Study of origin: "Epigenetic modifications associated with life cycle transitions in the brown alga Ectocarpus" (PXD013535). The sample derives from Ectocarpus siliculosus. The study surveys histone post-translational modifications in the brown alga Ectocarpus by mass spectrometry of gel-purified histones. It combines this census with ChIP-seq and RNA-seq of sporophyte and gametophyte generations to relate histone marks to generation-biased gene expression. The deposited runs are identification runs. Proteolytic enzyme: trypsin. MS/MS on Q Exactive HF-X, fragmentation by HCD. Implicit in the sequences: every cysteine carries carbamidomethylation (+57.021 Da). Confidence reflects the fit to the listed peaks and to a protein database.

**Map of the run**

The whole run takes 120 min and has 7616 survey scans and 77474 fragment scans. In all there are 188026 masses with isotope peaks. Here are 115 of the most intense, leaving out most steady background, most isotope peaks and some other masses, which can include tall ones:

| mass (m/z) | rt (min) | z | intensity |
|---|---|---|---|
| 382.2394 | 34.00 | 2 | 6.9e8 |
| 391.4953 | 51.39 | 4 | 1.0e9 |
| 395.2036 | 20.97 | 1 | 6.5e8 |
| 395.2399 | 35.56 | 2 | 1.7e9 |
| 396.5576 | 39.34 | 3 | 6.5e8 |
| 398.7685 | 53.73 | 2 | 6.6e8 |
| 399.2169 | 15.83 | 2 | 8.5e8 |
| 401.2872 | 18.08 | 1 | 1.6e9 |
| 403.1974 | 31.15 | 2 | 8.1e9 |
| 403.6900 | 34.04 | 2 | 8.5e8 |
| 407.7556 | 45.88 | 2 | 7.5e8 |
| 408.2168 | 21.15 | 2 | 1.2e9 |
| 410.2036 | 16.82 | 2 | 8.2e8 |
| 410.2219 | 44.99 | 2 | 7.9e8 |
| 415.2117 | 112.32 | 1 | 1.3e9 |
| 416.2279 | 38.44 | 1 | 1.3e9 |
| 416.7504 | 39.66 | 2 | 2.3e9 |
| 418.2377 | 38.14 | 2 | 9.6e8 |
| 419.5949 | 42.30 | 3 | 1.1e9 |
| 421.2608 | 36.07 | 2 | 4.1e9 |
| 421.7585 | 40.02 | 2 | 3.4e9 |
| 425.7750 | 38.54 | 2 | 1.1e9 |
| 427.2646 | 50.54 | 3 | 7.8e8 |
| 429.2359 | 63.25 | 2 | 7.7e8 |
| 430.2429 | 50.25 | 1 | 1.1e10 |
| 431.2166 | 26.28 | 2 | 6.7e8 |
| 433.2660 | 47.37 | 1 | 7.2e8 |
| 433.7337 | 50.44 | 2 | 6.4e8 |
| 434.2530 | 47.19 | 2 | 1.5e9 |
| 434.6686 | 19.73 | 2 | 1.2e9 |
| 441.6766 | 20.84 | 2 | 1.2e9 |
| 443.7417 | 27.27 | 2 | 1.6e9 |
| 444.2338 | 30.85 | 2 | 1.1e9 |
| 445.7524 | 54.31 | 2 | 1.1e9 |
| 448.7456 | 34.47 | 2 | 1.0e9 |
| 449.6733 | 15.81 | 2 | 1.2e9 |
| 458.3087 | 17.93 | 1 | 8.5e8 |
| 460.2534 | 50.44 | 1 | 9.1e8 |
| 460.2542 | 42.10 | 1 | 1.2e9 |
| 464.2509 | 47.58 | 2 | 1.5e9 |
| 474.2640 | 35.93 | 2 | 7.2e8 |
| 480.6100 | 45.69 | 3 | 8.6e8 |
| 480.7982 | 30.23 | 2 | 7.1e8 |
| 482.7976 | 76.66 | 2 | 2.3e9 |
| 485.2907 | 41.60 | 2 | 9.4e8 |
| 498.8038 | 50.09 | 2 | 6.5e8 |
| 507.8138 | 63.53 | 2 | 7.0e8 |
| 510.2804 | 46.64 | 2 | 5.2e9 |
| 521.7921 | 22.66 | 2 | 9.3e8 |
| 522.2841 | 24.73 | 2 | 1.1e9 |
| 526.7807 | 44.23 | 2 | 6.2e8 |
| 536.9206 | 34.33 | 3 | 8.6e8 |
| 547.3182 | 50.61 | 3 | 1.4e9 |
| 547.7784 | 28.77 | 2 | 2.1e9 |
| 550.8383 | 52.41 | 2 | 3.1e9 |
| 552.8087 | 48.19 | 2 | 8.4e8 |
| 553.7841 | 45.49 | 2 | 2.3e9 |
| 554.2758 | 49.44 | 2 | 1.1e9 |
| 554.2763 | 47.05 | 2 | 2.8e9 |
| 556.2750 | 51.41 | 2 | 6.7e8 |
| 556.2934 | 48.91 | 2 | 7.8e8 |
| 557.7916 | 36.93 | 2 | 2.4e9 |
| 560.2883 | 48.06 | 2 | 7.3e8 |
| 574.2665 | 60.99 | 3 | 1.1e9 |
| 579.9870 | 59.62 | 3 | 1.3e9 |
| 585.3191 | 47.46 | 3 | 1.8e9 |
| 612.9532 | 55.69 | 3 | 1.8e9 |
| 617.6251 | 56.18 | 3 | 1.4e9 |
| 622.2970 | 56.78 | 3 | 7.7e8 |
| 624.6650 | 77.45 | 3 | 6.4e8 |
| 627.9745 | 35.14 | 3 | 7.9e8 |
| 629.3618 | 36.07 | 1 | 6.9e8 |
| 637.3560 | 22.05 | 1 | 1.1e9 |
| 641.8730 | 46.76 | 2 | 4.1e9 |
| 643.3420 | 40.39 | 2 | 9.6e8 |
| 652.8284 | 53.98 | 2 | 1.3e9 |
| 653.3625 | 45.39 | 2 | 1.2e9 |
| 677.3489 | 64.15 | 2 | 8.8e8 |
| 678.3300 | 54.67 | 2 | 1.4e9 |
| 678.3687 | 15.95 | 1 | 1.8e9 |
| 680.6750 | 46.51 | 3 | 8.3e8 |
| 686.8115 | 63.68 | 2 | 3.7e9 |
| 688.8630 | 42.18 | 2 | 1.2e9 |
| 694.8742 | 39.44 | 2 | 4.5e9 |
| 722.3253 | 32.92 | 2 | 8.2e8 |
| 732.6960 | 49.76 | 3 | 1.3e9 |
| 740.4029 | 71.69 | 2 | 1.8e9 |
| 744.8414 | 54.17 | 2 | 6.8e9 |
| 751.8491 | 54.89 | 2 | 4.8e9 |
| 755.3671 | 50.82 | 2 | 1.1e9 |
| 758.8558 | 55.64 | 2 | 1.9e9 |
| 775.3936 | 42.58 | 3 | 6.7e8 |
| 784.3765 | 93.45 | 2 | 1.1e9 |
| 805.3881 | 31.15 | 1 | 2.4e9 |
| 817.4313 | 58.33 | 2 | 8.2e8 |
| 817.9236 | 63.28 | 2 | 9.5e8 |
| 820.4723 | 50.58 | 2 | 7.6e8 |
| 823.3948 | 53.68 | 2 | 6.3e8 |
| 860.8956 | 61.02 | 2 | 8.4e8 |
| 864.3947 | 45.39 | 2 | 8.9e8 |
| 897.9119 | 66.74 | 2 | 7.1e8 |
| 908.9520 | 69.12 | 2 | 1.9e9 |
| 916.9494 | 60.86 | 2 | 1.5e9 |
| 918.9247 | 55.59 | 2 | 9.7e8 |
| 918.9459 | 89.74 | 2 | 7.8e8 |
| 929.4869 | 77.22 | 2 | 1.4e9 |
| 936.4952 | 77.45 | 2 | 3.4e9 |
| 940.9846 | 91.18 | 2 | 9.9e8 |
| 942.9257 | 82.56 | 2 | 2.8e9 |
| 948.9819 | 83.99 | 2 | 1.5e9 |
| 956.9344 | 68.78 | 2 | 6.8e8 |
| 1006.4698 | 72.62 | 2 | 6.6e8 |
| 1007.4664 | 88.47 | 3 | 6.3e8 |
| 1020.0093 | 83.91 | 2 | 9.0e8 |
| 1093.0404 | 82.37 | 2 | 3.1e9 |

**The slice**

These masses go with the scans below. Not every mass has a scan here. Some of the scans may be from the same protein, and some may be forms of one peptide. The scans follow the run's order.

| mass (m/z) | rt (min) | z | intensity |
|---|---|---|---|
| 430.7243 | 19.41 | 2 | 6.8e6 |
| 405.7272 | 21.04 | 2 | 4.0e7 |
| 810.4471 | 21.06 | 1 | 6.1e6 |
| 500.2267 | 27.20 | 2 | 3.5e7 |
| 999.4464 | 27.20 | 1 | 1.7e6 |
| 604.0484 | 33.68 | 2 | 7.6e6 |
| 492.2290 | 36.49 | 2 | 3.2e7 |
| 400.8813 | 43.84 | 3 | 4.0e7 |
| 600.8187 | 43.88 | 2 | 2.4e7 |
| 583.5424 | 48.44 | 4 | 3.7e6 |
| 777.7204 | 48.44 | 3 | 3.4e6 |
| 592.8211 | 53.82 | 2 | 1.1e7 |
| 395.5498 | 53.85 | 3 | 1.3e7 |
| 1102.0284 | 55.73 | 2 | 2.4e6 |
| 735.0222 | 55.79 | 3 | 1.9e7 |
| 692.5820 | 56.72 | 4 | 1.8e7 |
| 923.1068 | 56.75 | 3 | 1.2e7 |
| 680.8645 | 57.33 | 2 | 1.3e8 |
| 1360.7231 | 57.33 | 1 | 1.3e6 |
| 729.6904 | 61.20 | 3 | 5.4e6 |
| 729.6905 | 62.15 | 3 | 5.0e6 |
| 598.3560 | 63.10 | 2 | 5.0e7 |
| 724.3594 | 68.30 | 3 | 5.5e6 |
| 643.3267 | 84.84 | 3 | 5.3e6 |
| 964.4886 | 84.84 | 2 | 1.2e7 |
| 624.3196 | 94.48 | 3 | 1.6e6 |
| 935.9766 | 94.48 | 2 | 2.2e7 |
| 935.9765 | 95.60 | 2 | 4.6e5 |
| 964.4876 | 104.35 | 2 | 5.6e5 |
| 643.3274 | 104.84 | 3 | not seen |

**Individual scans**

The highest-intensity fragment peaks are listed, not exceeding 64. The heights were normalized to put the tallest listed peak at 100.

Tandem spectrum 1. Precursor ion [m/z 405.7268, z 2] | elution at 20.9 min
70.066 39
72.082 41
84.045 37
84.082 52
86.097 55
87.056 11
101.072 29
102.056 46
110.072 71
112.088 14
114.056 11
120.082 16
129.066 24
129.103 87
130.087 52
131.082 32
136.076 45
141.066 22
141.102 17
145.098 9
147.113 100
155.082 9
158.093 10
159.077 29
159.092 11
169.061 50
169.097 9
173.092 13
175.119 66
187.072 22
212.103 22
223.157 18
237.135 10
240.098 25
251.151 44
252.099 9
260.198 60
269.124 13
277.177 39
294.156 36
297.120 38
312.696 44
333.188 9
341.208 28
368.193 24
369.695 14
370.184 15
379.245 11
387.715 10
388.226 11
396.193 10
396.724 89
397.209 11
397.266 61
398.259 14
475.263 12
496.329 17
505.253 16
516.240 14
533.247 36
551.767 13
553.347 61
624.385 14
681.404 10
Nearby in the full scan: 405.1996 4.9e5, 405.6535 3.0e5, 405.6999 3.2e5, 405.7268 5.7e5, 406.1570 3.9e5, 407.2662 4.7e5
Fragment matches: 147.11 [y1], 260.20 [y2], 496.33 [y4], 553.35 [y5], 277.18 [y5++], 624.39 [y6], 312.70 [y6++], 681.40 [y7], 341.21 [y7++], 187.07 [b2], 129.10 [y1-H2O], 130.09 [y1-NH3], 379.25 [y3-H2O], 169.06 [b2-H2O], 240.10 [b3-H2O], 297.12 [b4-H2O], 396.19 [b5-H2O], 533.25 [b6-H2O], 102.06 [a1], 159.08 [a2], 396.72 [precursor-H2O++], 101.07 [int(GA-CO)], 129.07 [int(GA)], 223.16 [int(HL-CO)], 237.14 [int(VH)], 251.15 [int(HL)], 294.16 [int(GVH)], 72.08 [imm(V)], 84.05 [imm(E-H2O)], 84.08 [imm(K-NH3)], 86.10 [imm(L/I)], 110.07 [imm(H)]
Suggested sequence: EGAGVHLK
How sure: firm
Protein: Glyceraldehyde-3-phosphate dehydrogenase (Esi_0378_0002, D7FZL5)

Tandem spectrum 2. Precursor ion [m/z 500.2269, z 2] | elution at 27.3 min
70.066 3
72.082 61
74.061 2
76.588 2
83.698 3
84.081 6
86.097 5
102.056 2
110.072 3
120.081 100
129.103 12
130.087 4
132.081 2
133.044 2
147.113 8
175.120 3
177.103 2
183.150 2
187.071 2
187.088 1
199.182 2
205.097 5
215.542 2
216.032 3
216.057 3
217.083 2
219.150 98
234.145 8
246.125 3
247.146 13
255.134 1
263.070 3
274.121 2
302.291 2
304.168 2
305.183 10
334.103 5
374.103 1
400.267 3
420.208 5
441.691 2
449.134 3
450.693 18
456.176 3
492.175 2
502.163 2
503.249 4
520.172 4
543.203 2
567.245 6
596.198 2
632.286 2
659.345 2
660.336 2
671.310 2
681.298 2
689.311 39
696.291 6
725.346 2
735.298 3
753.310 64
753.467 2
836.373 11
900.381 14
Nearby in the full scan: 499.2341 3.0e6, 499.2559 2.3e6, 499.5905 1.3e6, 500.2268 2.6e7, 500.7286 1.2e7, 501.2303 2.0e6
Fragment matches: 147.11 [y1], 234.15 [y2], 305.18 [y3], 420.21 [y4], 567.25 [y5], 696.29 [y6], 753.31 [y7], 900.38 [y8], 450.69 [y8++], 247.15 [b2], 304.17 [b3], 129.10 [y1-H2O], 130.09 [y1-NH3], 503.25 [y5-CH4SO], 632.29 [y6-CH4SO], 689.31 [y7-CH4SO], 735.30 [y7-H2O], 441.69 [y8-H2O++], 219.15 [a2], 177.10 [int(FG-CO)], 187.07 [int(GE)], 205.10 [int(FG)], 263.07 [int(M[Oxidation]D)], 449.13 [int(GEM[Oxidation]D)], 72.08 [imm(V)], 84.08 [imm(K-NH3)], 102.06 [imm(E)], 120.08 [imm(F)]
Suggested sequence: VFGEM[Oxidation]DASK
How sure: firm
Protein: Glyceraldehyde-3-phosphate dehydrogenase (Esi_0378_0002, D7FZL5)

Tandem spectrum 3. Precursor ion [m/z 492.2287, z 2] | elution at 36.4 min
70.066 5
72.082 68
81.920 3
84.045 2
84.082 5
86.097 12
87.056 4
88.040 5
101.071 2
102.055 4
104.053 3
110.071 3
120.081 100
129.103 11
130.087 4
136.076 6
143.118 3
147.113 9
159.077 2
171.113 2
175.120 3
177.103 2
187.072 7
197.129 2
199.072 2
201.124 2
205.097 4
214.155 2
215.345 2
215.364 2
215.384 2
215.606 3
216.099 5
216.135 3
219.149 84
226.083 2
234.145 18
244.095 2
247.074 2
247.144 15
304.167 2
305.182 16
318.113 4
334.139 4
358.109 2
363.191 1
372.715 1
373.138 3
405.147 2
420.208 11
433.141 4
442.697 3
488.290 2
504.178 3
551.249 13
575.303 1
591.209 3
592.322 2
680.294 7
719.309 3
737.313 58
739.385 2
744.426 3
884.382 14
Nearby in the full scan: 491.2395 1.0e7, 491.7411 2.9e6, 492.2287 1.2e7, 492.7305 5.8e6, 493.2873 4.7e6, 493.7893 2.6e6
Relative to scan 2, this peptide measures about 16.00 Da lighter. The peaks in common include that scan's b2, b3, y1, y2, y3 and y4. Shifted by that mass, divided by the ion's charge: scan 2's y5 to 551.25, y6 to 680.29, y7 to 737.31, y8 to 884.38, y8++ to 442.70.
Fragment matches: 147.11 [y1], 234.15 [y2], 305.18 [y3], 420.21 [y4], 551.25 [y5], 680.29 [y6], 737.31 [y7], 884.38 [y8], 442.70 [y8++], 247.14 [b2], 304.17 [b3], 129.10 [y1-H2O], 130.09 [y1-NH3], 216.14 [y2-H2O], 719.31 [y7-H2O], 219.15 [a2], 159.08 [int(AS)], 177.10 [int(FG-CO)], 187.07 [int(GE)], 205.10 [int(FG)], 247.07 [int(MD)], 318.11 [int(GEM)], 334.14 [int(FGE)], 405.15 [int(MDAS)], 433.14 [int(GEMD)], 72.08 [imm(V)], 84.05 [imm(E-H2O)], 84.08 [imm(K-NH3)], 88.04 [imm(D)], 102.06 [imm(E)], 104.05 [imm(M)], 120.08 [imm(F)]
Suggested sequence: VFGEMDASK
How sure: firm
Protein: Glyceraldehyde-3-phosphate dehydrogenase (Esi_0378_0002, D7FZL5)

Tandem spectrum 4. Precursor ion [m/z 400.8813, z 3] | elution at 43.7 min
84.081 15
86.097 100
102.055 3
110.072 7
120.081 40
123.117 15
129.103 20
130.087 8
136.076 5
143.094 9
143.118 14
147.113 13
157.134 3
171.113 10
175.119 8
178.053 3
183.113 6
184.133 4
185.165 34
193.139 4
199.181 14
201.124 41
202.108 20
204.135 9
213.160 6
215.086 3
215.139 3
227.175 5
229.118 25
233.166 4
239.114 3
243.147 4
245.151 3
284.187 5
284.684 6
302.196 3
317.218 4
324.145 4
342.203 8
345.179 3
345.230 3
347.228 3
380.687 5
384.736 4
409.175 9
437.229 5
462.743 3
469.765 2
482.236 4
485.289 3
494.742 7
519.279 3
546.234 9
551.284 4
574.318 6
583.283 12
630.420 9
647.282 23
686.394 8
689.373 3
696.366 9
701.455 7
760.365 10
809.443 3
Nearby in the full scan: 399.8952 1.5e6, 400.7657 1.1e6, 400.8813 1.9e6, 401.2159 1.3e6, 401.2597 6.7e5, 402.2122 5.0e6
Fragment matches: 147.11 [y1], 409.18 [y3], 546.23 [y4], 647.28 [y5], 324.15 [y5++], 760.37 [y6], 380.69 [y6++], 437.23 [y7++], 494.74 [y8++], 551.28 [y9++], 213.16 [b2], 129.10 [y1-H2O], 130.09 [y1-NH3], 345.18 [y3-CH4SO], 482.24 [y4-CH4SO], 583.28 [y5-CH4SO], 696.37 [y6-CH4SO], 462.74 [y8-CH4SO++], 185.17 [a2], 342.20 [int(LDL)], 84.08 [imm(K-NH3)], 86.10 [imm(L/I)], 110.07 [imm(H)]
Suggested sequence: VLDLITHM[Oxidation]DK
How sure: firm
Protein: Glyceraldehyde-3-phosphate dehydrogenase (Esi_0378_0002, D7FZL5)

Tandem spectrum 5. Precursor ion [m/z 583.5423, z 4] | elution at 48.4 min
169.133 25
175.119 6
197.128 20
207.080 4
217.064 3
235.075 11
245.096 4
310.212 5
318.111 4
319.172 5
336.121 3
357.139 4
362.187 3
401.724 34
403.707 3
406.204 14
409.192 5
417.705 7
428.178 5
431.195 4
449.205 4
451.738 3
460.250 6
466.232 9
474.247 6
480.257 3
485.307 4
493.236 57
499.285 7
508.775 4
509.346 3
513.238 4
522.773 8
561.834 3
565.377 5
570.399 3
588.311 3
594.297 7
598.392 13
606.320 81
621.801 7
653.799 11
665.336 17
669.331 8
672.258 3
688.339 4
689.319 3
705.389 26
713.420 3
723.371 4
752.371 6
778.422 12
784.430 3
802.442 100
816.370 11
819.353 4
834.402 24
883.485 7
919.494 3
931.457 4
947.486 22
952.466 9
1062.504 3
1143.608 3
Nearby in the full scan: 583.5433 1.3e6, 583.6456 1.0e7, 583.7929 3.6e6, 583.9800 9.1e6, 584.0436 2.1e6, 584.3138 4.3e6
Fragment matches: 513.24 [y4], 669.33 [y6], 816.37 [y7], 1062.50 [y9], 653.80 [y11++], 689.32 [y12++], 598.39 [b6], 594.30 [y5-H2O], 752.37 [y7-CH4SO], 621.80 [y11-CH4SO++], 310.21 [b3-NH3], 509.35 [b5-H2O], 570.40 [a6]
Suggested sequence: KVVISAPSGDAPM[Oxidation]FVM[Oxidation]GVNHDK
How sure: good
Protein: Glyceraldehyde-3-phosphate dehydrogenase (Esi_0378_0002, D7FZL5)
Probably mixed in: M[Oxidation]STLKEQLPVLSSGSR/3 at m/z 583.65, with 175.12 [y1], 235.08 [b2], 319.17 [y3], 336.12 [b3], 406.20 [y4], 449.21 [b4], 493.24 [y5], 606.32 [y6], 705.39 [y7], 802.44 [y8], 834.40 [b7], 947.49 [b8], 1143.61 [b10]

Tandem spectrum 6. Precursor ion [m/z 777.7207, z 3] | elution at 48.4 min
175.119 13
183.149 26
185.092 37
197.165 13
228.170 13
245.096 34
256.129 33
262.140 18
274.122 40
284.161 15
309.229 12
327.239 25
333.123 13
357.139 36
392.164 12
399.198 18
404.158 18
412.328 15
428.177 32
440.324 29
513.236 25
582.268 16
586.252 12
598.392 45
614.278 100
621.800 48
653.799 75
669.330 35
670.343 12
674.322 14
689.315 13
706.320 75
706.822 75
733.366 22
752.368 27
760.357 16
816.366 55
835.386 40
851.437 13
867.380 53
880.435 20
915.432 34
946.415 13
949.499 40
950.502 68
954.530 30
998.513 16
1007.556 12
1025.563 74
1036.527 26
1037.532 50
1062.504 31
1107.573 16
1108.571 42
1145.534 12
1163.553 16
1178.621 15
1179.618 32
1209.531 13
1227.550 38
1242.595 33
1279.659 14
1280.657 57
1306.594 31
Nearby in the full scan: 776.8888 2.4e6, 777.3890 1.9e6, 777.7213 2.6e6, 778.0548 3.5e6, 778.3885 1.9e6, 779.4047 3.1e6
The same neutral mass as scan 5, in a different charge state and at about the same time. Shared peaks include scan 5's b6, y4, y6, y7, y9, y11++ and y12++.
Fragment matches: 262.14 [y2], 399.20 [y3], 513.24 [y4], 669.33 [y6], 816.37 [y7], 915.43 [y8], 1062.50 [y9], 1209.53 [y10], 1306.59 [y11], 653.80 [y11++], 689.32 [y12++], 867.38 [y16++], 946.42 [y18++], 228.17 [b2], 327.24 [b3], 440.32 [b4], 598.39 [b6], 954.53 [b10], 1025.56 [b11], 752.37 [y7-CH4SO], 851.44 [y8-CH4SO], 1145.53 [y10-CH4SO], 1242.60 [y11-CH4SO], 621.80 [y11-CH4SO++], 835.39 [y16-CH4SO++], 309.23 [b3-H2O], 1007.56 [b11-H2O], 412.33 [a4], 256.13 [int(SAP)], 357.14 [int(PSGD)], 392.16 [int(PM[Oxidation]F)], 428.18 [int(PSGDA)]
Suggested sequence: KVVISAPSGDAPM[Oxidation]FVM[Oxidation]GVNHDK
How sure: firm
Protein: Glyceraldehyde-3-phosphate dehydrogenase (Esi_0378_0002, D7FZL5)

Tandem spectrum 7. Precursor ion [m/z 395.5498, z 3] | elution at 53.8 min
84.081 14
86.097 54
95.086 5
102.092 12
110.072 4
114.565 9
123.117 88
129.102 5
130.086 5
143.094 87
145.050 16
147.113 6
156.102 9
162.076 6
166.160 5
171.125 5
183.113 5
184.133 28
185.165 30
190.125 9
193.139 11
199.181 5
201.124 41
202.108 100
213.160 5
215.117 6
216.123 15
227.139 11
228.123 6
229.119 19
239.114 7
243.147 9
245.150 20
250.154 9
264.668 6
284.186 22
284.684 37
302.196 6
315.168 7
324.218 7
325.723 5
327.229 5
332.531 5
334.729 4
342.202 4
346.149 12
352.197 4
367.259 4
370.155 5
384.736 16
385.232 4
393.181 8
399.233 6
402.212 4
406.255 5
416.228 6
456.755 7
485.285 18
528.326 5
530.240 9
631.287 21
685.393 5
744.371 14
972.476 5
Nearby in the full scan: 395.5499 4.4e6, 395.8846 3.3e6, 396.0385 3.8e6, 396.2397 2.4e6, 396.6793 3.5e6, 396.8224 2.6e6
Relative to scan 4, this peptide measures about 15.99 Da lighter. The peaks in common include scan 4's b2 and y1. Shifted by that mass: scan 4's y3 to 393.18, y4 to 530.24, y5 to 631.29, y6 to 744.37.
Fragment matches: 147.11 [y1], 393.18 [y3], 530.24 [y4], 631.29 [y5], 744.37 [y6], 972.48 [y8], 213.16 [b2], 129.10 [y1-H2O], 130.09 [y1-NH3], 185.17 [a2], 84.08 [imm(K-NH3)], 86.10 [imm(L/I)], 110.07 [imm(H)]
Suggested sequence: VLDLITHMDK
How sure: firm
Protein: Glyceraldehyde-3-phosphate dehydrogenase (Esi_0378_0002, D7FZL5)

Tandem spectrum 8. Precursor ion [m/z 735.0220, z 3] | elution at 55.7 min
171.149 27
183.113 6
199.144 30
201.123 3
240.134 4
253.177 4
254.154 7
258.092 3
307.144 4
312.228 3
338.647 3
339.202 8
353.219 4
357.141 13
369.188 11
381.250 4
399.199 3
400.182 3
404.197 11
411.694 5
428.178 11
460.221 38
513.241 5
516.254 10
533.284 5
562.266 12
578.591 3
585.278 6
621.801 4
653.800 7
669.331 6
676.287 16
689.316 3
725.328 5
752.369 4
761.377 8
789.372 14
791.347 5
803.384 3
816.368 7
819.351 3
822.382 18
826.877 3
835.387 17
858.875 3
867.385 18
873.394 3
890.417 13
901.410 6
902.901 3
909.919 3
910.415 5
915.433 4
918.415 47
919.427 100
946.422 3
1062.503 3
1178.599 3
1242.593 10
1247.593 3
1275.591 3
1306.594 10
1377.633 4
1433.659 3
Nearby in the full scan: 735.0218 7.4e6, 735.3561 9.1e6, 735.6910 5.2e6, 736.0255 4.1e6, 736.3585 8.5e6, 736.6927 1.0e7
Against scan 5, this peptide measures about 128.10 Da lighter. Shared peaks include scan 5's y4, y6, y7, y9, y11++ and y12++.
Fragment matches: 399.20 [y3], 513.24 [y4], 669.33 [y6], 816.37 [y7], 915.43 [y8], 1062.50 [y9], 1306.59 [y11], 653.80 [y11++], 1377.63 [y12], 689.32 [y12++], 867.39 [y16++], 902.90 [y17++], 946.42 [y18++], 199.14 [b2], 312.23 [b3], 752.37 [y7-CH4SO], 1242.59 [y11-CH4SO], 621.80 [y11-CH4SO++], 835.39 [y16-CH4SO++], 858.88 [y16-NH3++], 381.25 [b4-H2O], 171.15 [a2], 357.14 [int(PSGD)], 428.18 [int(PSGDA)]
Suggested sequence: VVISAPSGDAPM[Oxidation]FVM[Oxidation]GVNHDK
How sure: firm
Protein: Glyceraldehyde-3-phosphate dehydrogenase (Esi_0378_0002, D7FZL5)

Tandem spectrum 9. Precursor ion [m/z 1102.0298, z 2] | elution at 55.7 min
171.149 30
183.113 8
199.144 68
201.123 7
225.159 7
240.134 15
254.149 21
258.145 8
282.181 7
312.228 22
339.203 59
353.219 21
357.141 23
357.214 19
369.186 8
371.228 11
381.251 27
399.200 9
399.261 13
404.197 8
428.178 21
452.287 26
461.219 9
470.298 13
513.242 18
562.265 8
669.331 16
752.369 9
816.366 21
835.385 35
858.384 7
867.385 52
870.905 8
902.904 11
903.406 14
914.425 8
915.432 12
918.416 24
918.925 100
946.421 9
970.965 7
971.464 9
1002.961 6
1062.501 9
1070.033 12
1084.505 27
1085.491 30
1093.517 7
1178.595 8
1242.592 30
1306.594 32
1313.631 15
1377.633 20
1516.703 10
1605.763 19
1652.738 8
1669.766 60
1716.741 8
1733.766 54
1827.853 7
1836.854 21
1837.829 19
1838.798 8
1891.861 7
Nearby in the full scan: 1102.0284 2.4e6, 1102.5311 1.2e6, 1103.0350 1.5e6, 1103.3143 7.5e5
Same neutral mass as scan 8, in a different charge state and at about the same time. Recurring here: that scan's y7, y8, y9, y11, y12, y16++, y17++ and y18++.
Fragment matches: 399.20 [y3], 513.24 [y4], 669.33 [y6], 816.37 [y7], 915.43 [y8], 1062.50 [y9], 1306.59 [y11], 1377.63 [y12], 1733.77 [y16], 867.39 [y16++], 902.90 [y17++], 946.42 [y18++], 1002.96 [y19++], 199.14 [b2], 312.23 [b3], 399.26 [b4], 470.30 [b5], 971.46 [b19++], 752.37 [y7-CH4SO], 1242.59 [y11-CH4SO], 1313.63 [y12-CH4SO], 1669.77 [y16-CH4SO], 1716.74 [y16-NH3], 835.39 [y16-CH4SO++], 858.38 [y16-H2O++], 870.91 [y17-CH4SO++], 914.43 [y18-CH4SO++], 970.97 [y19-CH4SO++], 381.25 [b4-H2O], 452.29 [b5-H2O], 171.15 [a2], 1070.03 [precursor-CH4SO++], 1093.52 [precursor-NH3++], 183.11 [int(IS-H2O)], 201.12 [int(IS)], 357.14 [int(PSGD)], 371.23 [int(VISA)], 428.18 [int(PSGDA)], 903.41 [y17++ M+1]
Suggested sequence: VVISAPSGDAPM[Oxidation]FVM[Oxidation]GVNHDK
How sure: firm
Protein: Glyceraldehyde-3-phosphate dehydrogenase (Esi_0378_0002, D7FZL5)

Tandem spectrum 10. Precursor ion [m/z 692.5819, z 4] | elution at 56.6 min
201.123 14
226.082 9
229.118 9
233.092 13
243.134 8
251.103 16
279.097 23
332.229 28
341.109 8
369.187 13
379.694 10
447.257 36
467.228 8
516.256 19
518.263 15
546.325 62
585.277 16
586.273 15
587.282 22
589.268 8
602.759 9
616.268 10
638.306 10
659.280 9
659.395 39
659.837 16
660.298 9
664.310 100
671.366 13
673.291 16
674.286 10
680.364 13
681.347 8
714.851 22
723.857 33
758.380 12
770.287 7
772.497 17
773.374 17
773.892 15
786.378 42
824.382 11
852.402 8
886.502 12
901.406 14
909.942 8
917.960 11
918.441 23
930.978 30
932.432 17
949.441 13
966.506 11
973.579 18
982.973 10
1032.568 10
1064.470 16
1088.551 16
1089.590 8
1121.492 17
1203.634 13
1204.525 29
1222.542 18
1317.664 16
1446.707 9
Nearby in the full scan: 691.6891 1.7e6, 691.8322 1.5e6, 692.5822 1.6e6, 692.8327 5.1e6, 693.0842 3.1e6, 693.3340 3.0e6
Fragment matches: 332.23 [y3], 447.26 [y4], 546.33 [y5], 772.50 [y7], 1317.66 [y12], 1446.71 [y13], 723.86 [y13++], 909.94 [y17++], 279.10 [b2], 616.27 [b5], 673.29 [b6], 786.38 [b7], 949.44 [b8], 1064.47 [b9], 1121.49 [b10], 1222.54 [b11], 714.85 [y13-H2O++], 1204.53 [b11-H2O], 251.10 [a2], 758.38 [a7], 201.12 [int(TV)], 229.12 [int(VE)]
Suggested sequence: YDTVHGIYDGTVENDDSNLIVDGKK
How sure: firm
Protein: Glyceraldehyde-3-phosphate dehydrogenase (Esi_0378_0002, D7FZL5)

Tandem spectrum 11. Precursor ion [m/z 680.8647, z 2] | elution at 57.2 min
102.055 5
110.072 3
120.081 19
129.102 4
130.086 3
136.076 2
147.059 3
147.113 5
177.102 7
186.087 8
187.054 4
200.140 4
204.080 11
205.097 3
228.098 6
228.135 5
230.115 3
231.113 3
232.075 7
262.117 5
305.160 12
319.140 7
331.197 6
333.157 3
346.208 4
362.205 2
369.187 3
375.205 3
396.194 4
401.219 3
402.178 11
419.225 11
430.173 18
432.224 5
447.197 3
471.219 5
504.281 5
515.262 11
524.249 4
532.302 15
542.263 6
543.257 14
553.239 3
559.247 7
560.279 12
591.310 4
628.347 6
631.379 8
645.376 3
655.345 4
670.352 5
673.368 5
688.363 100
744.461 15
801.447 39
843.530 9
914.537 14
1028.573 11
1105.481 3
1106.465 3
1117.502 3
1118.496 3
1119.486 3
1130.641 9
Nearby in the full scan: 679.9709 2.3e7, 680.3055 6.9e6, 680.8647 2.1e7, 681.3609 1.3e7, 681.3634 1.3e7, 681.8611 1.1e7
Fragment matches: 147.11 [y1], 346.21 [y4], 504.28 [y6], 591.31 [y7], 688.36 [y8], 801.45 [y9], 914.54 [y10], 1028.57 [y11], 186.09 [b3], 333.16 [b4], 447.20 [b5], 560.28 [b6], 673.37 [b7], 129.10 [y1-H2O], 130.09 [y1-NH3], 200.14 [y2-H2O], 670.35 [y8-H2O], 430.17 [b5-NH3], 543.26 [b6-NH3], 305.16 [a4], 645.38 [a7], 177.10 [int(GF-CO)], 205.10 [int(GF)], 228.14 [int(NI)], 230.12 [int(TGA)], 262.12 [int(FN)], 319.14 [int(GFN)], 375.21 [int(FNI)], 432.22 [int(GFNI)], 471.22 [int(PSGTGA)], 120.08 [imm(F)]
Suggested sequence: GAGFNIIPSGTGAAK
How sure: firm
Protein: Glyceraldehyde-3-phosphate dehydrogenase (Esi_0378_0002, D7FZL5)

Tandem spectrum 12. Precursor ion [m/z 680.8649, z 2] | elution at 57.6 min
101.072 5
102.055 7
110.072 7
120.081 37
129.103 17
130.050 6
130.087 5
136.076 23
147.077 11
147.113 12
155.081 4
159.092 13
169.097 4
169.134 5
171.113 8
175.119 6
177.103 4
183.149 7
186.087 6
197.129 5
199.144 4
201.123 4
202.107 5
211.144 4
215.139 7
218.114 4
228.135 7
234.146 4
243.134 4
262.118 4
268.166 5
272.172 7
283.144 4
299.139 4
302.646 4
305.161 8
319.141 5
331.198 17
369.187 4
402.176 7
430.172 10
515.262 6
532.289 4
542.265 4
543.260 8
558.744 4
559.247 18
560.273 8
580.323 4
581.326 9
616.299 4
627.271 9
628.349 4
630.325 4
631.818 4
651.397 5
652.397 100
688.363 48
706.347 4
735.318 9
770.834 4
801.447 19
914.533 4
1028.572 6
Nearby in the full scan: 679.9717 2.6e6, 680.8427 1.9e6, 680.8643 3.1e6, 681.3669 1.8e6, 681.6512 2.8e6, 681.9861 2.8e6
The same precursor as scan 11 and at about the same time. Recurring here: scan 11's b3, y1, y8, y9, y10 and y11.
Fragment matches: 147.11 [y1], 688.36 [y8], 801.45 [y9], 914.53 [y10], 1028.57 [y11], 186.09 [b3], 129.10 [y1-H2O], 130.09 [y1-NH3], 201.12 [y2-NH3], 430.17 [b5-NH3], 543.26 [b6-NH3], 101.07 [a2], 319.14 [int(GFN)], 120.08 [imm(F)]
Suggested sequence: GAGFNIIPSGTGAAK
How sure: good
Protein: Glyceraldehyde-3-phosphate dehydrogenase (Esi_0378_0002, D7FZL5)

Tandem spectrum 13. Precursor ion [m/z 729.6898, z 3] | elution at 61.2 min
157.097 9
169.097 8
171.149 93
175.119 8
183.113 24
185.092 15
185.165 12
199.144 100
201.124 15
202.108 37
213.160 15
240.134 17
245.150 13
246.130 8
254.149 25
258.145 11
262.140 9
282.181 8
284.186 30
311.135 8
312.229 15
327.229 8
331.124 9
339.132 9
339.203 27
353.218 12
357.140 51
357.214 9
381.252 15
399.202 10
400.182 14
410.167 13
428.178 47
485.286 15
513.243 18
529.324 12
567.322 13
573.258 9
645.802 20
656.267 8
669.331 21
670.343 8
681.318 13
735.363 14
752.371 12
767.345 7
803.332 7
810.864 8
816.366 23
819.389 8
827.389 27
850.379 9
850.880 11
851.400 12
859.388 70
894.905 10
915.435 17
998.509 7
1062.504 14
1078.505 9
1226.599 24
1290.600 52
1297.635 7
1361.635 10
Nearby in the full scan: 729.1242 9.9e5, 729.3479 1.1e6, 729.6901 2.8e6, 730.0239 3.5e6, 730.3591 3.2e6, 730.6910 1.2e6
Compared with scan 8, the neutral mass is about 16.00 Da lighter. Recurring here: that scan's b2, b3, y3, y4, y6, y7, y8 and y9. Shifted by that mass, divided by the ion's charge: that scan's y11 to 1290.60, y11++ to 645.80, y12 to 1361.64, y12++ to 681.32, y16++ to 859.39.
Fragment matches: 262.14 [y2], 399.20 [y3], 513.24 [y4], 669.33 [y6], 816.37 [y7], 915.44 [y8], 1062.50 [y9], 1290.60 [y11], 645.80 [y11++], 1361.64 [y12], 681.32 [y12++], 767.35 [y14++], 810.86 [y15++], 859.39 [y16++], 894.91 [y17++], 199.14 [b2], 312.23 [b3], 752.37 [y7-CH4SO], 998.51 [y9-CH4SO], 1226.60 [y11-CH4SO], 1297.64 [y12-CH4SO], 827.39 [y16-CH4SO++], 850.38 [y16-H2O++], 850.88 [y16-NH3++], 381.25 [b4-H2O], 171.15 [a2], 157.10 [int(GV)], 169.10 [int(AP)], 183.11 [int(IS-H2O)], 185.09 [int(PS)], 185.17 [int(VI-CO)], 201.12 [int(IS)], 213.16 [int(VI)], 331.12 [int(SGDA)], 357.14 [int(PSGD)], 428.18 [int(PSGDA)]
Suggested sequence: VVISAPSGDAPMFVM[Oxidation]GVNHDK
How sure: firm
Protein: Glyceraldehyde-3-phosphate dehydrogenase (Esi_0378_0002, D7FZL5)

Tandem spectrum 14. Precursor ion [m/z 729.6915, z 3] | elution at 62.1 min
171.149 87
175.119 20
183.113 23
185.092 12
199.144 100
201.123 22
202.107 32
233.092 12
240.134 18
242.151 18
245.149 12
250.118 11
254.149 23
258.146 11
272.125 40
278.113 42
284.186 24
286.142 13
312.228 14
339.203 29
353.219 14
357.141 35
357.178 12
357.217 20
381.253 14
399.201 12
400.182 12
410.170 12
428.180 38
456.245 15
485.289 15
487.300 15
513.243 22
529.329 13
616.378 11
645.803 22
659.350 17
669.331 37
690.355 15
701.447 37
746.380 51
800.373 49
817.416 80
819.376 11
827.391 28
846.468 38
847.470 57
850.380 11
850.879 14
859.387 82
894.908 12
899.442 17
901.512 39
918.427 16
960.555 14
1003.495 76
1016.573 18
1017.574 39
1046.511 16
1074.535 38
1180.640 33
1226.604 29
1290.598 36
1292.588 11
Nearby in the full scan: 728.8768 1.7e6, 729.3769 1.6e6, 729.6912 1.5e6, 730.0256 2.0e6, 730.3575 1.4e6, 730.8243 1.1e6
The same precursor as scan 13. A modification may sit on another residue here, which would move the fragments between the two sites. The peaks in common include that scan's b3, y3, y4, y6, y11, y11++, y16++ and y17++.
Fragment matches: 399.20 [y3], 513.24 [y4], 669.33 [y6], 800.37 [y7], 899.44 [y8], 1046.51 [y9], 1290.60 [y11], 645.80 [y11++], 859.39 [y16++], 894.91 [y17++], 199.14 [b2], 312.23 [b3], 1226.60 [y11-CH4SO], 827.39 [y16-CH4SO++], 850.38 [y16-H2O++], 850.88 [y16-NH3++], 381.25 [b4-H2O], 171.15 [a2], 357.14 [int(PSGD)], 428.18 [int(PSGDA)]
Suggested sequence: VVISAPSGDAPM[Oxidation]FVMGVNHDK
How sure: firm
Protein: Glyceraldehyde-3-phosphate dehydrogenase (Esi_0378_0002, D7FZL5)

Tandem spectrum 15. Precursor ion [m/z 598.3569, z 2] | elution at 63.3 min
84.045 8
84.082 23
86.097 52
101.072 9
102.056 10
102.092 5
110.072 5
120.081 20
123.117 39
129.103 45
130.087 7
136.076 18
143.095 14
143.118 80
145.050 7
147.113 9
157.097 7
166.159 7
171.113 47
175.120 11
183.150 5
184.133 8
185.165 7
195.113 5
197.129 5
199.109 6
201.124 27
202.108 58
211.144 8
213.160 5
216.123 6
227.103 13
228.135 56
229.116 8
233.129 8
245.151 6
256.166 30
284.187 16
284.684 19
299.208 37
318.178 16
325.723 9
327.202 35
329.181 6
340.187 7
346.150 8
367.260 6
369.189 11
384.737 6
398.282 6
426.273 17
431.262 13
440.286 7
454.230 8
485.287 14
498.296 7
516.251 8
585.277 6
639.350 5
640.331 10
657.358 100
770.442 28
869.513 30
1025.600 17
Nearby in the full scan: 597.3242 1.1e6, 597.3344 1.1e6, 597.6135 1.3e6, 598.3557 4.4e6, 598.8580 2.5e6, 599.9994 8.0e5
Fragment matches: 147.11 [y1], 318.18 [y3], 431.26 [y4], 657.36 [y6], 329.18 [y6++], 770.44 [y7], 869.51 [y8], 1025.60 [y10], 171.11 [b2], 228.14 [b3], 327.20 [b4], 426.27 [b5], 129.10 [y1-H2O], 130.09 [y1-NH3], 639.35 [y6-H2O], 640.33 [y6-NH3], 143.12 [a2], 299.21 [a4], 157.10 [int(VG)], 183.15 [int(IP-CO)], 185.17 [int(VI-CO)], 199.11 [int(PE-CO)], 211.14 [int(IP)], 213.16 [int(VI)], 227.10 [int(PE)], 256.17 [int(VGV)], 340.19 [int(IPE)], 454.23 [int(PELN)], 84.05 [imm(E-H2O)], 84.08 [imm(K-NH3)], 86.10 [imm(L/I)], 102.06 [imm(E)]
Suggested sequence: AVGVVIPELNGK
How sure: firm
Protein: Glyceraldehyde-3-phosphate dehydrogenase (Esi_0378_0002, D7FZL5)

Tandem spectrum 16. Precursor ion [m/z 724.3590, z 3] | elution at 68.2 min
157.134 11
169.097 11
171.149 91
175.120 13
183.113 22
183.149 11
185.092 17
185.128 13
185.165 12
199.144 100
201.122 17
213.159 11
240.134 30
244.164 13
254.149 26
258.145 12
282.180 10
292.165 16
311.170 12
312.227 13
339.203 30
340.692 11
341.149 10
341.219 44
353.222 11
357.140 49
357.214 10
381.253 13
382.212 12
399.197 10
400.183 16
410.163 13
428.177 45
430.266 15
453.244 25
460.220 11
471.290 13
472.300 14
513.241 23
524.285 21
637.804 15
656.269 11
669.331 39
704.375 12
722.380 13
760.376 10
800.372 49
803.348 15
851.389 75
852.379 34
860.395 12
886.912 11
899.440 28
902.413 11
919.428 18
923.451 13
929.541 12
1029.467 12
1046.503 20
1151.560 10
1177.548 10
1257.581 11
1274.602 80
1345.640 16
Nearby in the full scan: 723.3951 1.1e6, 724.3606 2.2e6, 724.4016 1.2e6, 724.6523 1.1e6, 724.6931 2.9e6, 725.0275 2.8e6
Relative to scan 13, the neutral mass is about 15.99 Da lighter. The peaks in common include scan 13's b2, b3, y3, y4 and y6. Shifted by that mass, divided by the ion's charge: that scan's y7 to 800.37, y8 to 899.44, y9 to 1046.50, y11 to 1274.60, y11++ to 637.80.
Fragment matches: 399.20 [y3], 513.24 [y4], 669.33 [y6], 800.37 [y7], 899.44 [y8], 1046.50 [y9], 1177.55 [y10], 1274.60 [y11], 637.80 [y11++], 1345.64 [y12], 851.39 [y16++], 886.91 [y17++], 199.14 [b2], 312.23 [b3], 1257.58 [y11-NH3], 381.25 [b4-H2O], 171.15 [a2], 169.10 [int(AP)], 183.11 [int(IS-H2O)], 185.09 [int(PS)], 185.17 [int(VI-CO)], 201.12 [int(IS)], 213.16 [int(VI)], 357.14 [int(PSGD)], 428.18 [int(PSGDA)]
Suggested sequence: VVISAPSGDAPMFVMGVNHDK
How sure: firm
Protein: Glyceraldehyde-3-phosphate dehydrogenase (Esi_0378_0002, D7FZL5)

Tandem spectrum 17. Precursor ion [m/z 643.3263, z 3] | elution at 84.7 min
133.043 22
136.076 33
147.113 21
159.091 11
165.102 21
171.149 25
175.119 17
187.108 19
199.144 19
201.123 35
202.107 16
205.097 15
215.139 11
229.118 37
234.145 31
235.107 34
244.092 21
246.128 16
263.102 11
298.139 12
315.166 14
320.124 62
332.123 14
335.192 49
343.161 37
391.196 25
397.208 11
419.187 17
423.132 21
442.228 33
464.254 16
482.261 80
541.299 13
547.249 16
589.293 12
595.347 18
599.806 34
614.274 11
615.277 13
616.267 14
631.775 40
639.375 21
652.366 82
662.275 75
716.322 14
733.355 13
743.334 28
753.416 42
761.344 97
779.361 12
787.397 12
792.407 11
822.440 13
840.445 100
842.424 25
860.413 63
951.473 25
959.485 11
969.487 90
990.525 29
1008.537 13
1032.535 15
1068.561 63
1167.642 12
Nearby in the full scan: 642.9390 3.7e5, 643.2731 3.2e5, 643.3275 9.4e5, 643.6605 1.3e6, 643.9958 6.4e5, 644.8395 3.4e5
Fragment matches: 147.11 [y1], 234.15 [y2], 335.19 [y3], 482.26 [y4], 595.35 [y5], 652.37 [y6], 753.42 [y7], 840.45 [y8], 969.49 [y9], 1068.56 [y10], 205.10 [b2], 320.12 [b3], 419.19 [b4], 547.25 [b6], 662.28 [b7], 761.34 [b8], 860.41 [b9], 959.49 [b10], 464.25 [y4-H2O], 822.44 [y8-H2O], 951.47 [y9-H2O], 743.33 [b8-H2O], 391.20 [a4], 733.36 [a8], 171.15 [int(VV-CO)], 199.14 [int(VV)], 201.12 [int(VE-CO)], 229.12 [int(VE)], 244.09 [int(GAD)], 343.16 [int(DVGA)]
Suggested sequence: FGDVGADVVVESTGIFTSK
How sure: firm
Protein: Glyceraldehyde-3-phosphate dehydrogenase (Esi_0378_0002, D7FZL5)

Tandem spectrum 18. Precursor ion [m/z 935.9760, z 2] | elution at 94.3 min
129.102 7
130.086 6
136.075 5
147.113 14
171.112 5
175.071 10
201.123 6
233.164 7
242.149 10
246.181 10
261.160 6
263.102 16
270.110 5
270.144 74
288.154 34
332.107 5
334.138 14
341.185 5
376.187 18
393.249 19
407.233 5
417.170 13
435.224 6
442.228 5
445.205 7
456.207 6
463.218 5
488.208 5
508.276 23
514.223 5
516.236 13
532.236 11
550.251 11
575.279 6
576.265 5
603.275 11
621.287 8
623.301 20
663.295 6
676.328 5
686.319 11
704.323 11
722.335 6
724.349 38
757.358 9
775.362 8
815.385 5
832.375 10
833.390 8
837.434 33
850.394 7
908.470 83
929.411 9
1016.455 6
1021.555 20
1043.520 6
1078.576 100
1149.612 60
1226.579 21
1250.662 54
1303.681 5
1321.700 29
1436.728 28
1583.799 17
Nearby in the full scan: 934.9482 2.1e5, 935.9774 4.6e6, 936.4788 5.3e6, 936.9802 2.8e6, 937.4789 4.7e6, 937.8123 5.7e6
Fragment matches: 147.11 [y1], 246.18 [y2], 393.25 [y3], 508.28 [y4], 623.30 [y5], 724.35 [y6], 837.43 [y7], 908.47 [y8], 1021.56 [y9], 1078.58 [y10], 1149.61 [y11], 1250.66 [y12], 1321.70 [y13], 1436.73 [y14], 1583.80 [y15], 175.07 [b2], 288.15 [b3], 435.22 [b4], 550.25 [b5], 621.29 [b6], 722.34 [b7], 850.39 [b9], 129.10 [y1-H2O], 130.09 [y1-NH3], 1303.68 [y13-H2O], 270.14 [b3-H2O], 532.24 [b5-H2O], 603.28 [b6-H2O], 704.32 [b7-H2O], 775.36 [b8-H2O], 832.38 [b9-H2O], 171.11 [int(GI)], 201.12 [int(SI)], 233.16 [int(IF-CO)], 242.15 [int(AGI)], 261.16 [int(IF)], 263.10 [int(FD)], 332.11 [int(TDD)], 334.14 [int(FDA)], 376.19 [int(IFD)], 463.22 [int(SIFD)]
Suggested sequence: SSIFDATAGIALTDDFVK
How sure: firm
Protein: Glyceraldehyde-3-phosphate dehydrogenase (Esi_0378_0002, D7FZL5)

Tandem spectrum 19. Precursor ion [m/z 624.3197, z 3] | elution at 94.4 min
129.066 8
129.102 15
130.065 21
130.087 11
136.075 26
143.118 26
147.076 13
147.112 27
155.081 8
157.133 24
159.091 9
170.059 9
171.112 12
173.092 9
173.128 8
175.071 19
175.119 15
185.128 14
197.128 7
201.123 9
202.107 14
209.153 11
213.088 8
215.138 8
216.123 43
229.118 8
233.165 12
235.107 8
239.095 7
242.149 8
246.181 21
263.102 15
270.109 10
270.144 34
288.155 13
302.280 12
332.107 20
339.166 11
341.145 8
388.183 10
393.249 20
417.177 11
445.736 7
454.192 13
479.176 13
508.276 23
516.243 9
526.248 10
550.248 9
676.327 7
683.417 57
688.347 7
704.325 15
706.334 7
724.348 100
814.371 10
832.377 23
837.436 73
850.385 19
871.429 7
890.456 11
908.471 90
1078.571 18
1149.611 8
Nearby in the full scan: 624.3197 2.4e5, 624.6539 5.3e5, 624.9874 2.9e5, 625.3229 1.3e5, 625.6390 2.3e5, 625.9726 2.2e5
The same neutral mass as scan 18, in a different charge state and at about the same time. The peaks in common include scan 18's y2, y3, y4, y6, y7, y8, y10 and y11.
Fragment matches: 147.11 [y1], 246.18 [y2], 393.25 [y3], 197.13 [y3++], 508.28 [y4], 724.35 [y6], 837.44 [y7], 908.47 [y8], 1078.57 [y10], 1149.61 [y11], 175.07 [b2], 288.16 [b3], 550.25 [b5], 850.39 [b9], 129.10 [y1-H2O], 130.09 [y1-NH3], 706.33 [y6-H2O], 890.46 [y8-H2O], 445.74 [y8-H2O++], 270.14 [b3-H2O], 704.33 [b7-H2O], 832.38 [b9-H2O], 147.08 [a2], 129.07 [int(AG)], 143.12 [int(GI-CO)], 155.08 [int(AT-H2O)], 157.13 [int(IA-CO)], 171.11 [int(GI)], 173.09 [int(AT)], 173.13 [int(SI-CO)], 185.13 [int(IA)], 201.12 [int(SI)], 215.14 [int(LT)], 235.11 [int(FD-CO)], 242.15 [int(AGI)], 263.10 [int(FD)], 332.11 [int(TDD)], 479.18 [int(TDDF)]
Suggested sequence: SSIFDATAGIALTDDFVK
How sure: firm
Protein: Glyceraldehyde-3-phosphate dehydrogenase (Esi_0378_0002, D7FZL5)

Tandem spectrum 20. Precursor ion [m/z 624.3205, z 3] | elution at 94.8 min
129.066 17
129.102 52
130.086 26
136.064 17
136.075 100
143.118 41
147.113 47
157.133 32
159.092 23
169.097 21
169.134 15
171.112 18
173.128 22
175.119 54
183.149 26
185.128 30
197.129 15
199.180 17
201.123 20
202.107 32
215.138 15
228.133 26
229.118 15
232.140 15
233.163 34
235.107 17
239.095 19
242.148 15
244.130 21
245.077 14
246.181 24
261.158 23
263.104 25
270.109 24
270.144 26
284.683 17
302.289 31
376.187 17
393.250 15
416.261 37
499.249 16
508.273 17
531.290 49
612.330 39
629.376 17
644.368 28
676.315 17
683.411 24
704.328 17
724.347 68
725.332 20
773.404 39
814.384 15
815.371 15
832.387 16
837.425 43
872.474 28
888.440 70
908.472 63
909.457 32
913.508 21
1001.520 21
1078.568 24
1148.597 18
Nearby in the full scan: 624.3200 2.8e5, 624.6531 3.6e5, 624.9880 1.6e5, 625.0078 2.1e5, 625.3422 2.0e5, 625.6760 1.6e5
Same neutral mass as scan 18, at another charge and at about the same time. The peaks in common include scan 18's y1, y2, y3, y4, y6, y7, y8 and y10.
Fragment matches: 147.11 [y1], 246.18 [y2], 393.25 [y3], 197.13 [y3++], 508.27 [y4], 724.35 [y6], 837.43 [y7], 908.47 [y8], 1078.57 [y10], 129.10 [y1-H2O], 130.09 [y1-NH3], 531.29 [y10-NH3++], 270.14 [b3-H2O], 704.33 [b7-H2O], 832.39 [b9-H2O], 242.15 [int(AGI)], 244.13 [int(ATA)], 376.19 [int(IFD)]
Suggested sequence: SSIFDATAGIALTDDFVK
How sure: good
Protein: Glyceraldehyde-3-phosphate dehydrogenase (Esi_0378_0002, D7FZL5)

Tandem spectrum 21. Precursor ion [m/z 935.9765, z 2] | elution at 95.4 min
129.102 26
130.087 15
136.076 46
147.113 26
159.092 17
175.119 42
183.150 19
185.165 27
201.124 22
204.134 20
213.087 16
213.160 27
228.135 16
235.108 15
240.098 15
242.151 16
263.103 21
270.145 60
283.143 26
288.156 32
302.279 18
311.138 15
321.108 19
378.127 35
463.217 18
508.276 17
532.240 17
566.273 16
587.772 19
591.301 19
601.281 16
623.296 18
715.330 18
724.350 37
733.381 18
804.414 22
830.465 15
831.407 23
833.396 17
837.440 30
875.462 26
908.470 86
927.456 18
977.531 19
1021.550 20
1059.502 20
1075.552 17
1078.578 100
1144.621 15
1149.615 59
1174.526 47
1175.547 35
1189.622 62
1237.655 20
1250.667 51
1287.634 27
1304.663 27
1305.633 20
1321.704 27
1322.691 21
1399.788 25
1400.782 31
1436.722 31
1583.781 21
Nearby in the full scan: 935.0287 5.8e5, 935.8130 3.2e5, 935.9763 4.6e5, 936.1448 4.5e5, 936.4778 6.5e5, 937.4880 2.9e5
The same precursor as scan 18. Shared peaks include scan 18's y8, y9, y10, y11, y12, y13, y14 and y15.
Fragment matches: 147.11 [y1], 508.28 [y4], 623.30 [y5], 724.35 [y6], 837.44 [y7], 908.47 [y8], 1021.55 [y9], 1078.58 [y10], 1149.62 [y11], 1250.67 [y12], 1321.70 [y13], 1436.72 [y14], 1583.78 [y15], 288.16 [b3], 129.10 [y1-H2O], 130.09 [y1-NH3], 1304.66 [y13-NH3], 270.15 [b3-H2O], 532.24 [b5-H2O], 927.46 [precursor-NH3++], 242.15 [int(AGI)], 378.13 [int(DDF)], 463.22 [int(SIFD)]
Suggested sequence: SSIFDATAGIALTDDFVK
How sure: firm
Protein: Glyceraldehyde-3-phosphate dehydrogenase (Esi_0378_0002, D7FZL5)

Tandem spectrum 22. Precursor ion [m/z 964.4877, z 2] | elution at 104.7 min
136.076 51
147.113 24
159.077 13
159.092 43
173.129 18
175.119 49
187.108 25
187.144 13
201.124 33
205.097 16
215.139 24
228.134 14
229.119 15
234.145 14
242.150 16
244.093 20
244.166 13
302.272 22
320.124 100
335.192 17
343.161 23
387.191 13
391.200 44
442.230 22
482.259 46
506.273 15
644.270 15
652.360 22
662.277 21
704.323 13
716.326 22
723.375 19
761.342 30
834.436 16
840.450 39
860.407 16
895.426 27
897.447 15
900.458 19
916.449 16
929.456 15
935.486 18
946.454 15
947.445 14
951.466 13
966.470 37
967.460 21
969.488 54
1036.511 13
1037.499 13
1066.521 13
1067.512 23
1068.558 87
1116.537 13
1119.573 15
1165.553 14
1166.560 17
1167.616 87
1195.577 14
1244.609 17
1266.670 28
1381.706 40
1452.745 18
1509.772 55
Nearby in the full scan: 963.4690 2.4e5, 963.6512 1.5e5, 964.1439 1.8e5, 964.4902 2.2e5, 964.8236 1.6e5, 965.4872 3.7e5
The same neutral mass as scan 17, in a different charge state, but 20 min later. Recurring here: scan 17's y1, y2, y3, y4, y6, y8, y9 and y10.
Fragment matches: 147.11 [y1], 234.15 [y2], 335.19 [y3], 482.26 [y4], 652.36 [y6], 840.45 [y8], 969.49 [y9], 1068.56 [y10], 1167.62 [y11], 1266.67 [y12], 1381.71 [y13], 1452.75 [y14], 1509.77 [y15], 205.10 [b2], 320.12 [b3], 662.28 [b7], 761.34 [b8], 860.41 [b9], 951.47 [y9-H2O], 644.27 [b7-H2O], 159.08 [int(TG)], 201.12 [int(VE-CO)], 228.13 [int(VGA)], 229.12 [int(VE)], 244.09 [int(GAD)], 343.16 [int(DVGA)]
Suggested sequence: FGDVGADVVVESTGIFTSK
How sure: firm
Protein: Glyceraldehyde-3-phosphate dehydrogenase (Esi_0378_0002, D7FZL5)

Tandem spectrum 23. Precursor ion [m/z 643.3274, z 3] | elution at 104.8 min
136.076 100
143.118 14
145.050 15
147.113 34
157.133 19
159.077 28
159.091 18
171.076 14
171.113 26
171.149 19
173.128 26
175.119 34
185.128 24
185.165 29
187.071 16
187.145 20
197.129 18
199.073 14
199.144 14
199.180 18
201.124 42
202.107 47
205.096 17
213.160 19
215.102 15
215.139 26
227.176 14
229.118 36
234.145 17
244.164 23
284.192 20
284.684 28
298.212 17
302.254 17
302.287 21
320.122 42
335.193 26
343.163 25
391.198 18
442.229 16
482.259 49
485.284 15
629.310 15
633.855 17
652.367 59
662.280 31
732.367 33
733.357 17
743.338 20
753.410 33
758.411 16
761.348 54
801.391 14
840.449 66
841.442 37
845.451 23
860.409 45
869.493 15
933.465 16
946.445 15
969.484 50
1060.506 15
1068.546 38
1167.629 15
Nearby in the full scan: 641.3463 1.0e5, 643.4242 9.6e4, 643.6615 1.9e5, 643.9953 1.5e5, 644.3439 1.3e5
Same neutral mass as scan 22, at another charge and at about the same time. Recurring here: that scan's y2, y3, y4, y6, y8, y9, y10 and y11.
Fragment matches: 147.11 [y1], 234.15 [y2], 335.19 [y3], 482.26 [y4], 652.37 [y6], 753.41 [y7], 840.45 [y8], 969.48 [y9], 1068.55 [y10], 1167.63 [y11], 633.86 [y12++], 205.10 [b2], 320.12 [b3], 662.28 [b7], 761.35 [b8], 860.41 [b9], 743.34 [b8-H2O], 733.36 [a8], 298.21 [int(VVV)], 343.16 [int(DVGA)]
Suggested sequence: FGDVGADVVVESTGIFTSK
How sure: firm
Protein: Glyceraldehyde-3-phosphate dehydrogenase (Esi_0378_0002, D7FZL5)

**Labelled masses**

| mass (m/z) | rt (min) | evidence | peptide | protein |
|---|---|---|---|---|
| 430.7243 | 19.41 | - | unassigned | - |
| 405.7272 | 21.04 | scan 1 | EGAGVHLK | Glyceraldehyde-3-phosphate dehydrogenase (D7FZL5) |
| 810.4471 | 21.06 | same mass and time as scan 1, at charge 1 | EGAGVHLK | Glyceraldehyde-3-phosphate dehydrogenase (D7FZL5) |
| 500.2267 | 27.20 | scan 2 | VFGEM[Oxidation]DASK | Glyceraldehyde-3-phosphate dehydrogenase (D7FZL5) |
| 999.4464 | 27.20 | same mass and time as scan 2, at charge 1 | VFGEM[Oxidation]DASK | Glyceraldehyde-3-phosphate dehydrogenase (D7FZL5) |
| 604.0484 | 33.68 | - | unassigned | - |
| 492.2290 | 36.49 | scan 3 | VFGEMDASK | Glyceraldehyde-3-phosphate dehydrogenase (D7FZL5) |
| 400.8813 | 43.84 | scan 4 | VLDLITHM[Oxidation]DK | Glyceraldehyde-3-phosphate dehydrogenase (D7FZL5) |
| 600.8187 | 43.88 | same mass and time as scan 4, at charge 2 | VLDLITHM[Oxidation]DK | Glyceraldehyde-3-phosphate dehydrogenase (D7FZL5) |
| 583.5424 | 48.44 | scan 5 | KVVISAPSGDAPM[Oxidation]FVM[Oxidation]GVNHDK | Glyceraldehyde-3-phosphate dehydrogenase (D7FZL5) |
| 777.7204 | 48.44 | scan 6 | KVVISAPSGDAPM[Oxidation]FVM[Oxidation]GVNHDK | Glyceraldehyde-3-phosphate dehydrogenase (D7FZL5) |
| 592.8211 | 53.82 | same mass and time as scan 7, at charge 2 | VLDLITHMDK | Glyceraldehyde-3-phosphate dehydrogenase (D7FZL5) |
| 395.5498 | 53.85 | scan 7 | VLDLITHMDK | Glyceraldehyde-3-phosphate dehydrogenase (D7FZL5) |
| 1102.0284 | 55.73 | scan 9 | VVISAPSGDAPM[Oxidation]FVM[Oxidation]GVNHDK | Glyceraldehyde-3-phosphate dehydrogenase (D7FZL5) |
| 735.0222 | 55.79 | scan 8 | VVISAPSGDAPM[Oxidation]FVM[Oxidation]GVNHDK | Glyceraldehyde-3-phosphate dehydrogenase (D7FZL5) |
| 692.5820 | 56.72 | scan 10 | YDTVHGIYDGTVENDDSNLIVDGKK | Glyceraldehyde-3-phosphate dehydrogenase (D7FZL5) |
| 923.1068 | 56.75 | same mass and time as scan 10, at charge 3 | YDTVHGIYDGTVENDDSNLIVDGKK | Glyceraldehyde-3-phosphate dehydrogenase (D7FZL5) |
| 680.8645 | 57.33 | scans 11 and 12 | GAGFNIIPSGTGAAK | Glyceraldehyde-3-phosphate dehydrogenase (D7FZL5) |
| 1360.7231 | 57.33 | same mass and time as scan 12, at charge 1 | GAGFNIIPSGTGAAK | Glyceraldehyde-3-phosphate dehydrogenase (D7FZL5) |
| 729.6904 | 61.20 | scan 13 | VVISAPSGDAPMFVM[Oxidation]GVNHDK | Glyceraldehyde-3-phosphate dehydrogenase (D7FZL5) |
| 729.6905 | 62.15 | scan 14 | VVISAPSGDAPM[Oxidation]FVMGVNHDK | Glyceraldehyde-3-phosphate dehydrogenase (D7FZL5) |
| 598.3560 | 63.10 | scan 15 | AVGVVIPELNGK | Glyceraldehyde-3-phosphate dehydrogenase (D7FZL5) |
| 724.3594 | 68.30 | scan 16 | VVISAPSGDAPMFVMGVNHDK | Glyceraldehyde-3-phosphate dehydrogenase (D7FZL5) |
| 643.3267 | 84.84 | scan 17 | FGDVGADVVVESTGIFTSK | Glyceraldehyde-3-phosphate dehydrogenase (D7FZL5) |
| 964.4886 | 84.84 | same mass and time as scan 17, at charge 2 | FGDVGADVVVESTGIFTSK | Glyceraldehyde-3-phosphate dehydrogenase (D7FZL5) |
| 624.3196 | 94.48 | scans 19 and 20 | SSIFDATAGIALTDDFVK | Glyceraldehyde-3-phosphate dehydrogenase (D7FZL5) |
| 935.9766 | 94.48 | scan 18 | SSIFDATAGIALTDDFVK | Glyceraldehyde-3-phosphate dehydrogenase (D7FZL5) |
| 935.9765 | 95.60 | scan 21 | SSIFDATAGIALTDDFVK | Glyceraldehyde-3-phosphate dehydrogenase (D7FZL5) |
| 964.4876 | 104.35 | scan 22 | FGDVGADVVVESTGIFTSK | Glyceraldehyde-3-phosphate dehydrogenase (D7FZL5) |
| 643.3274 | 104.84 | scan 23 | FGDVGADVVVESTGIFTSK | Glyceraldehyde-3-phosphate dehydrogenase (D7FZL5) |

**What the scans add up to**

- Scans 1, 2, 3, 4, 5, 6, 7, 8, 9, 10, 11, 12, 13, 14, 15, 16, 17, 18, 19, 20, 21, 22 and 23: 10 peptides of Glyceraldehyde-3-phosphate dehydrogenase (Esi_0378_0002, D7FZL5). These scans cover residues 48-72, 75-83, 86-112, 117-138, 200-226, 281-298 and 313-322 of its 324 residues.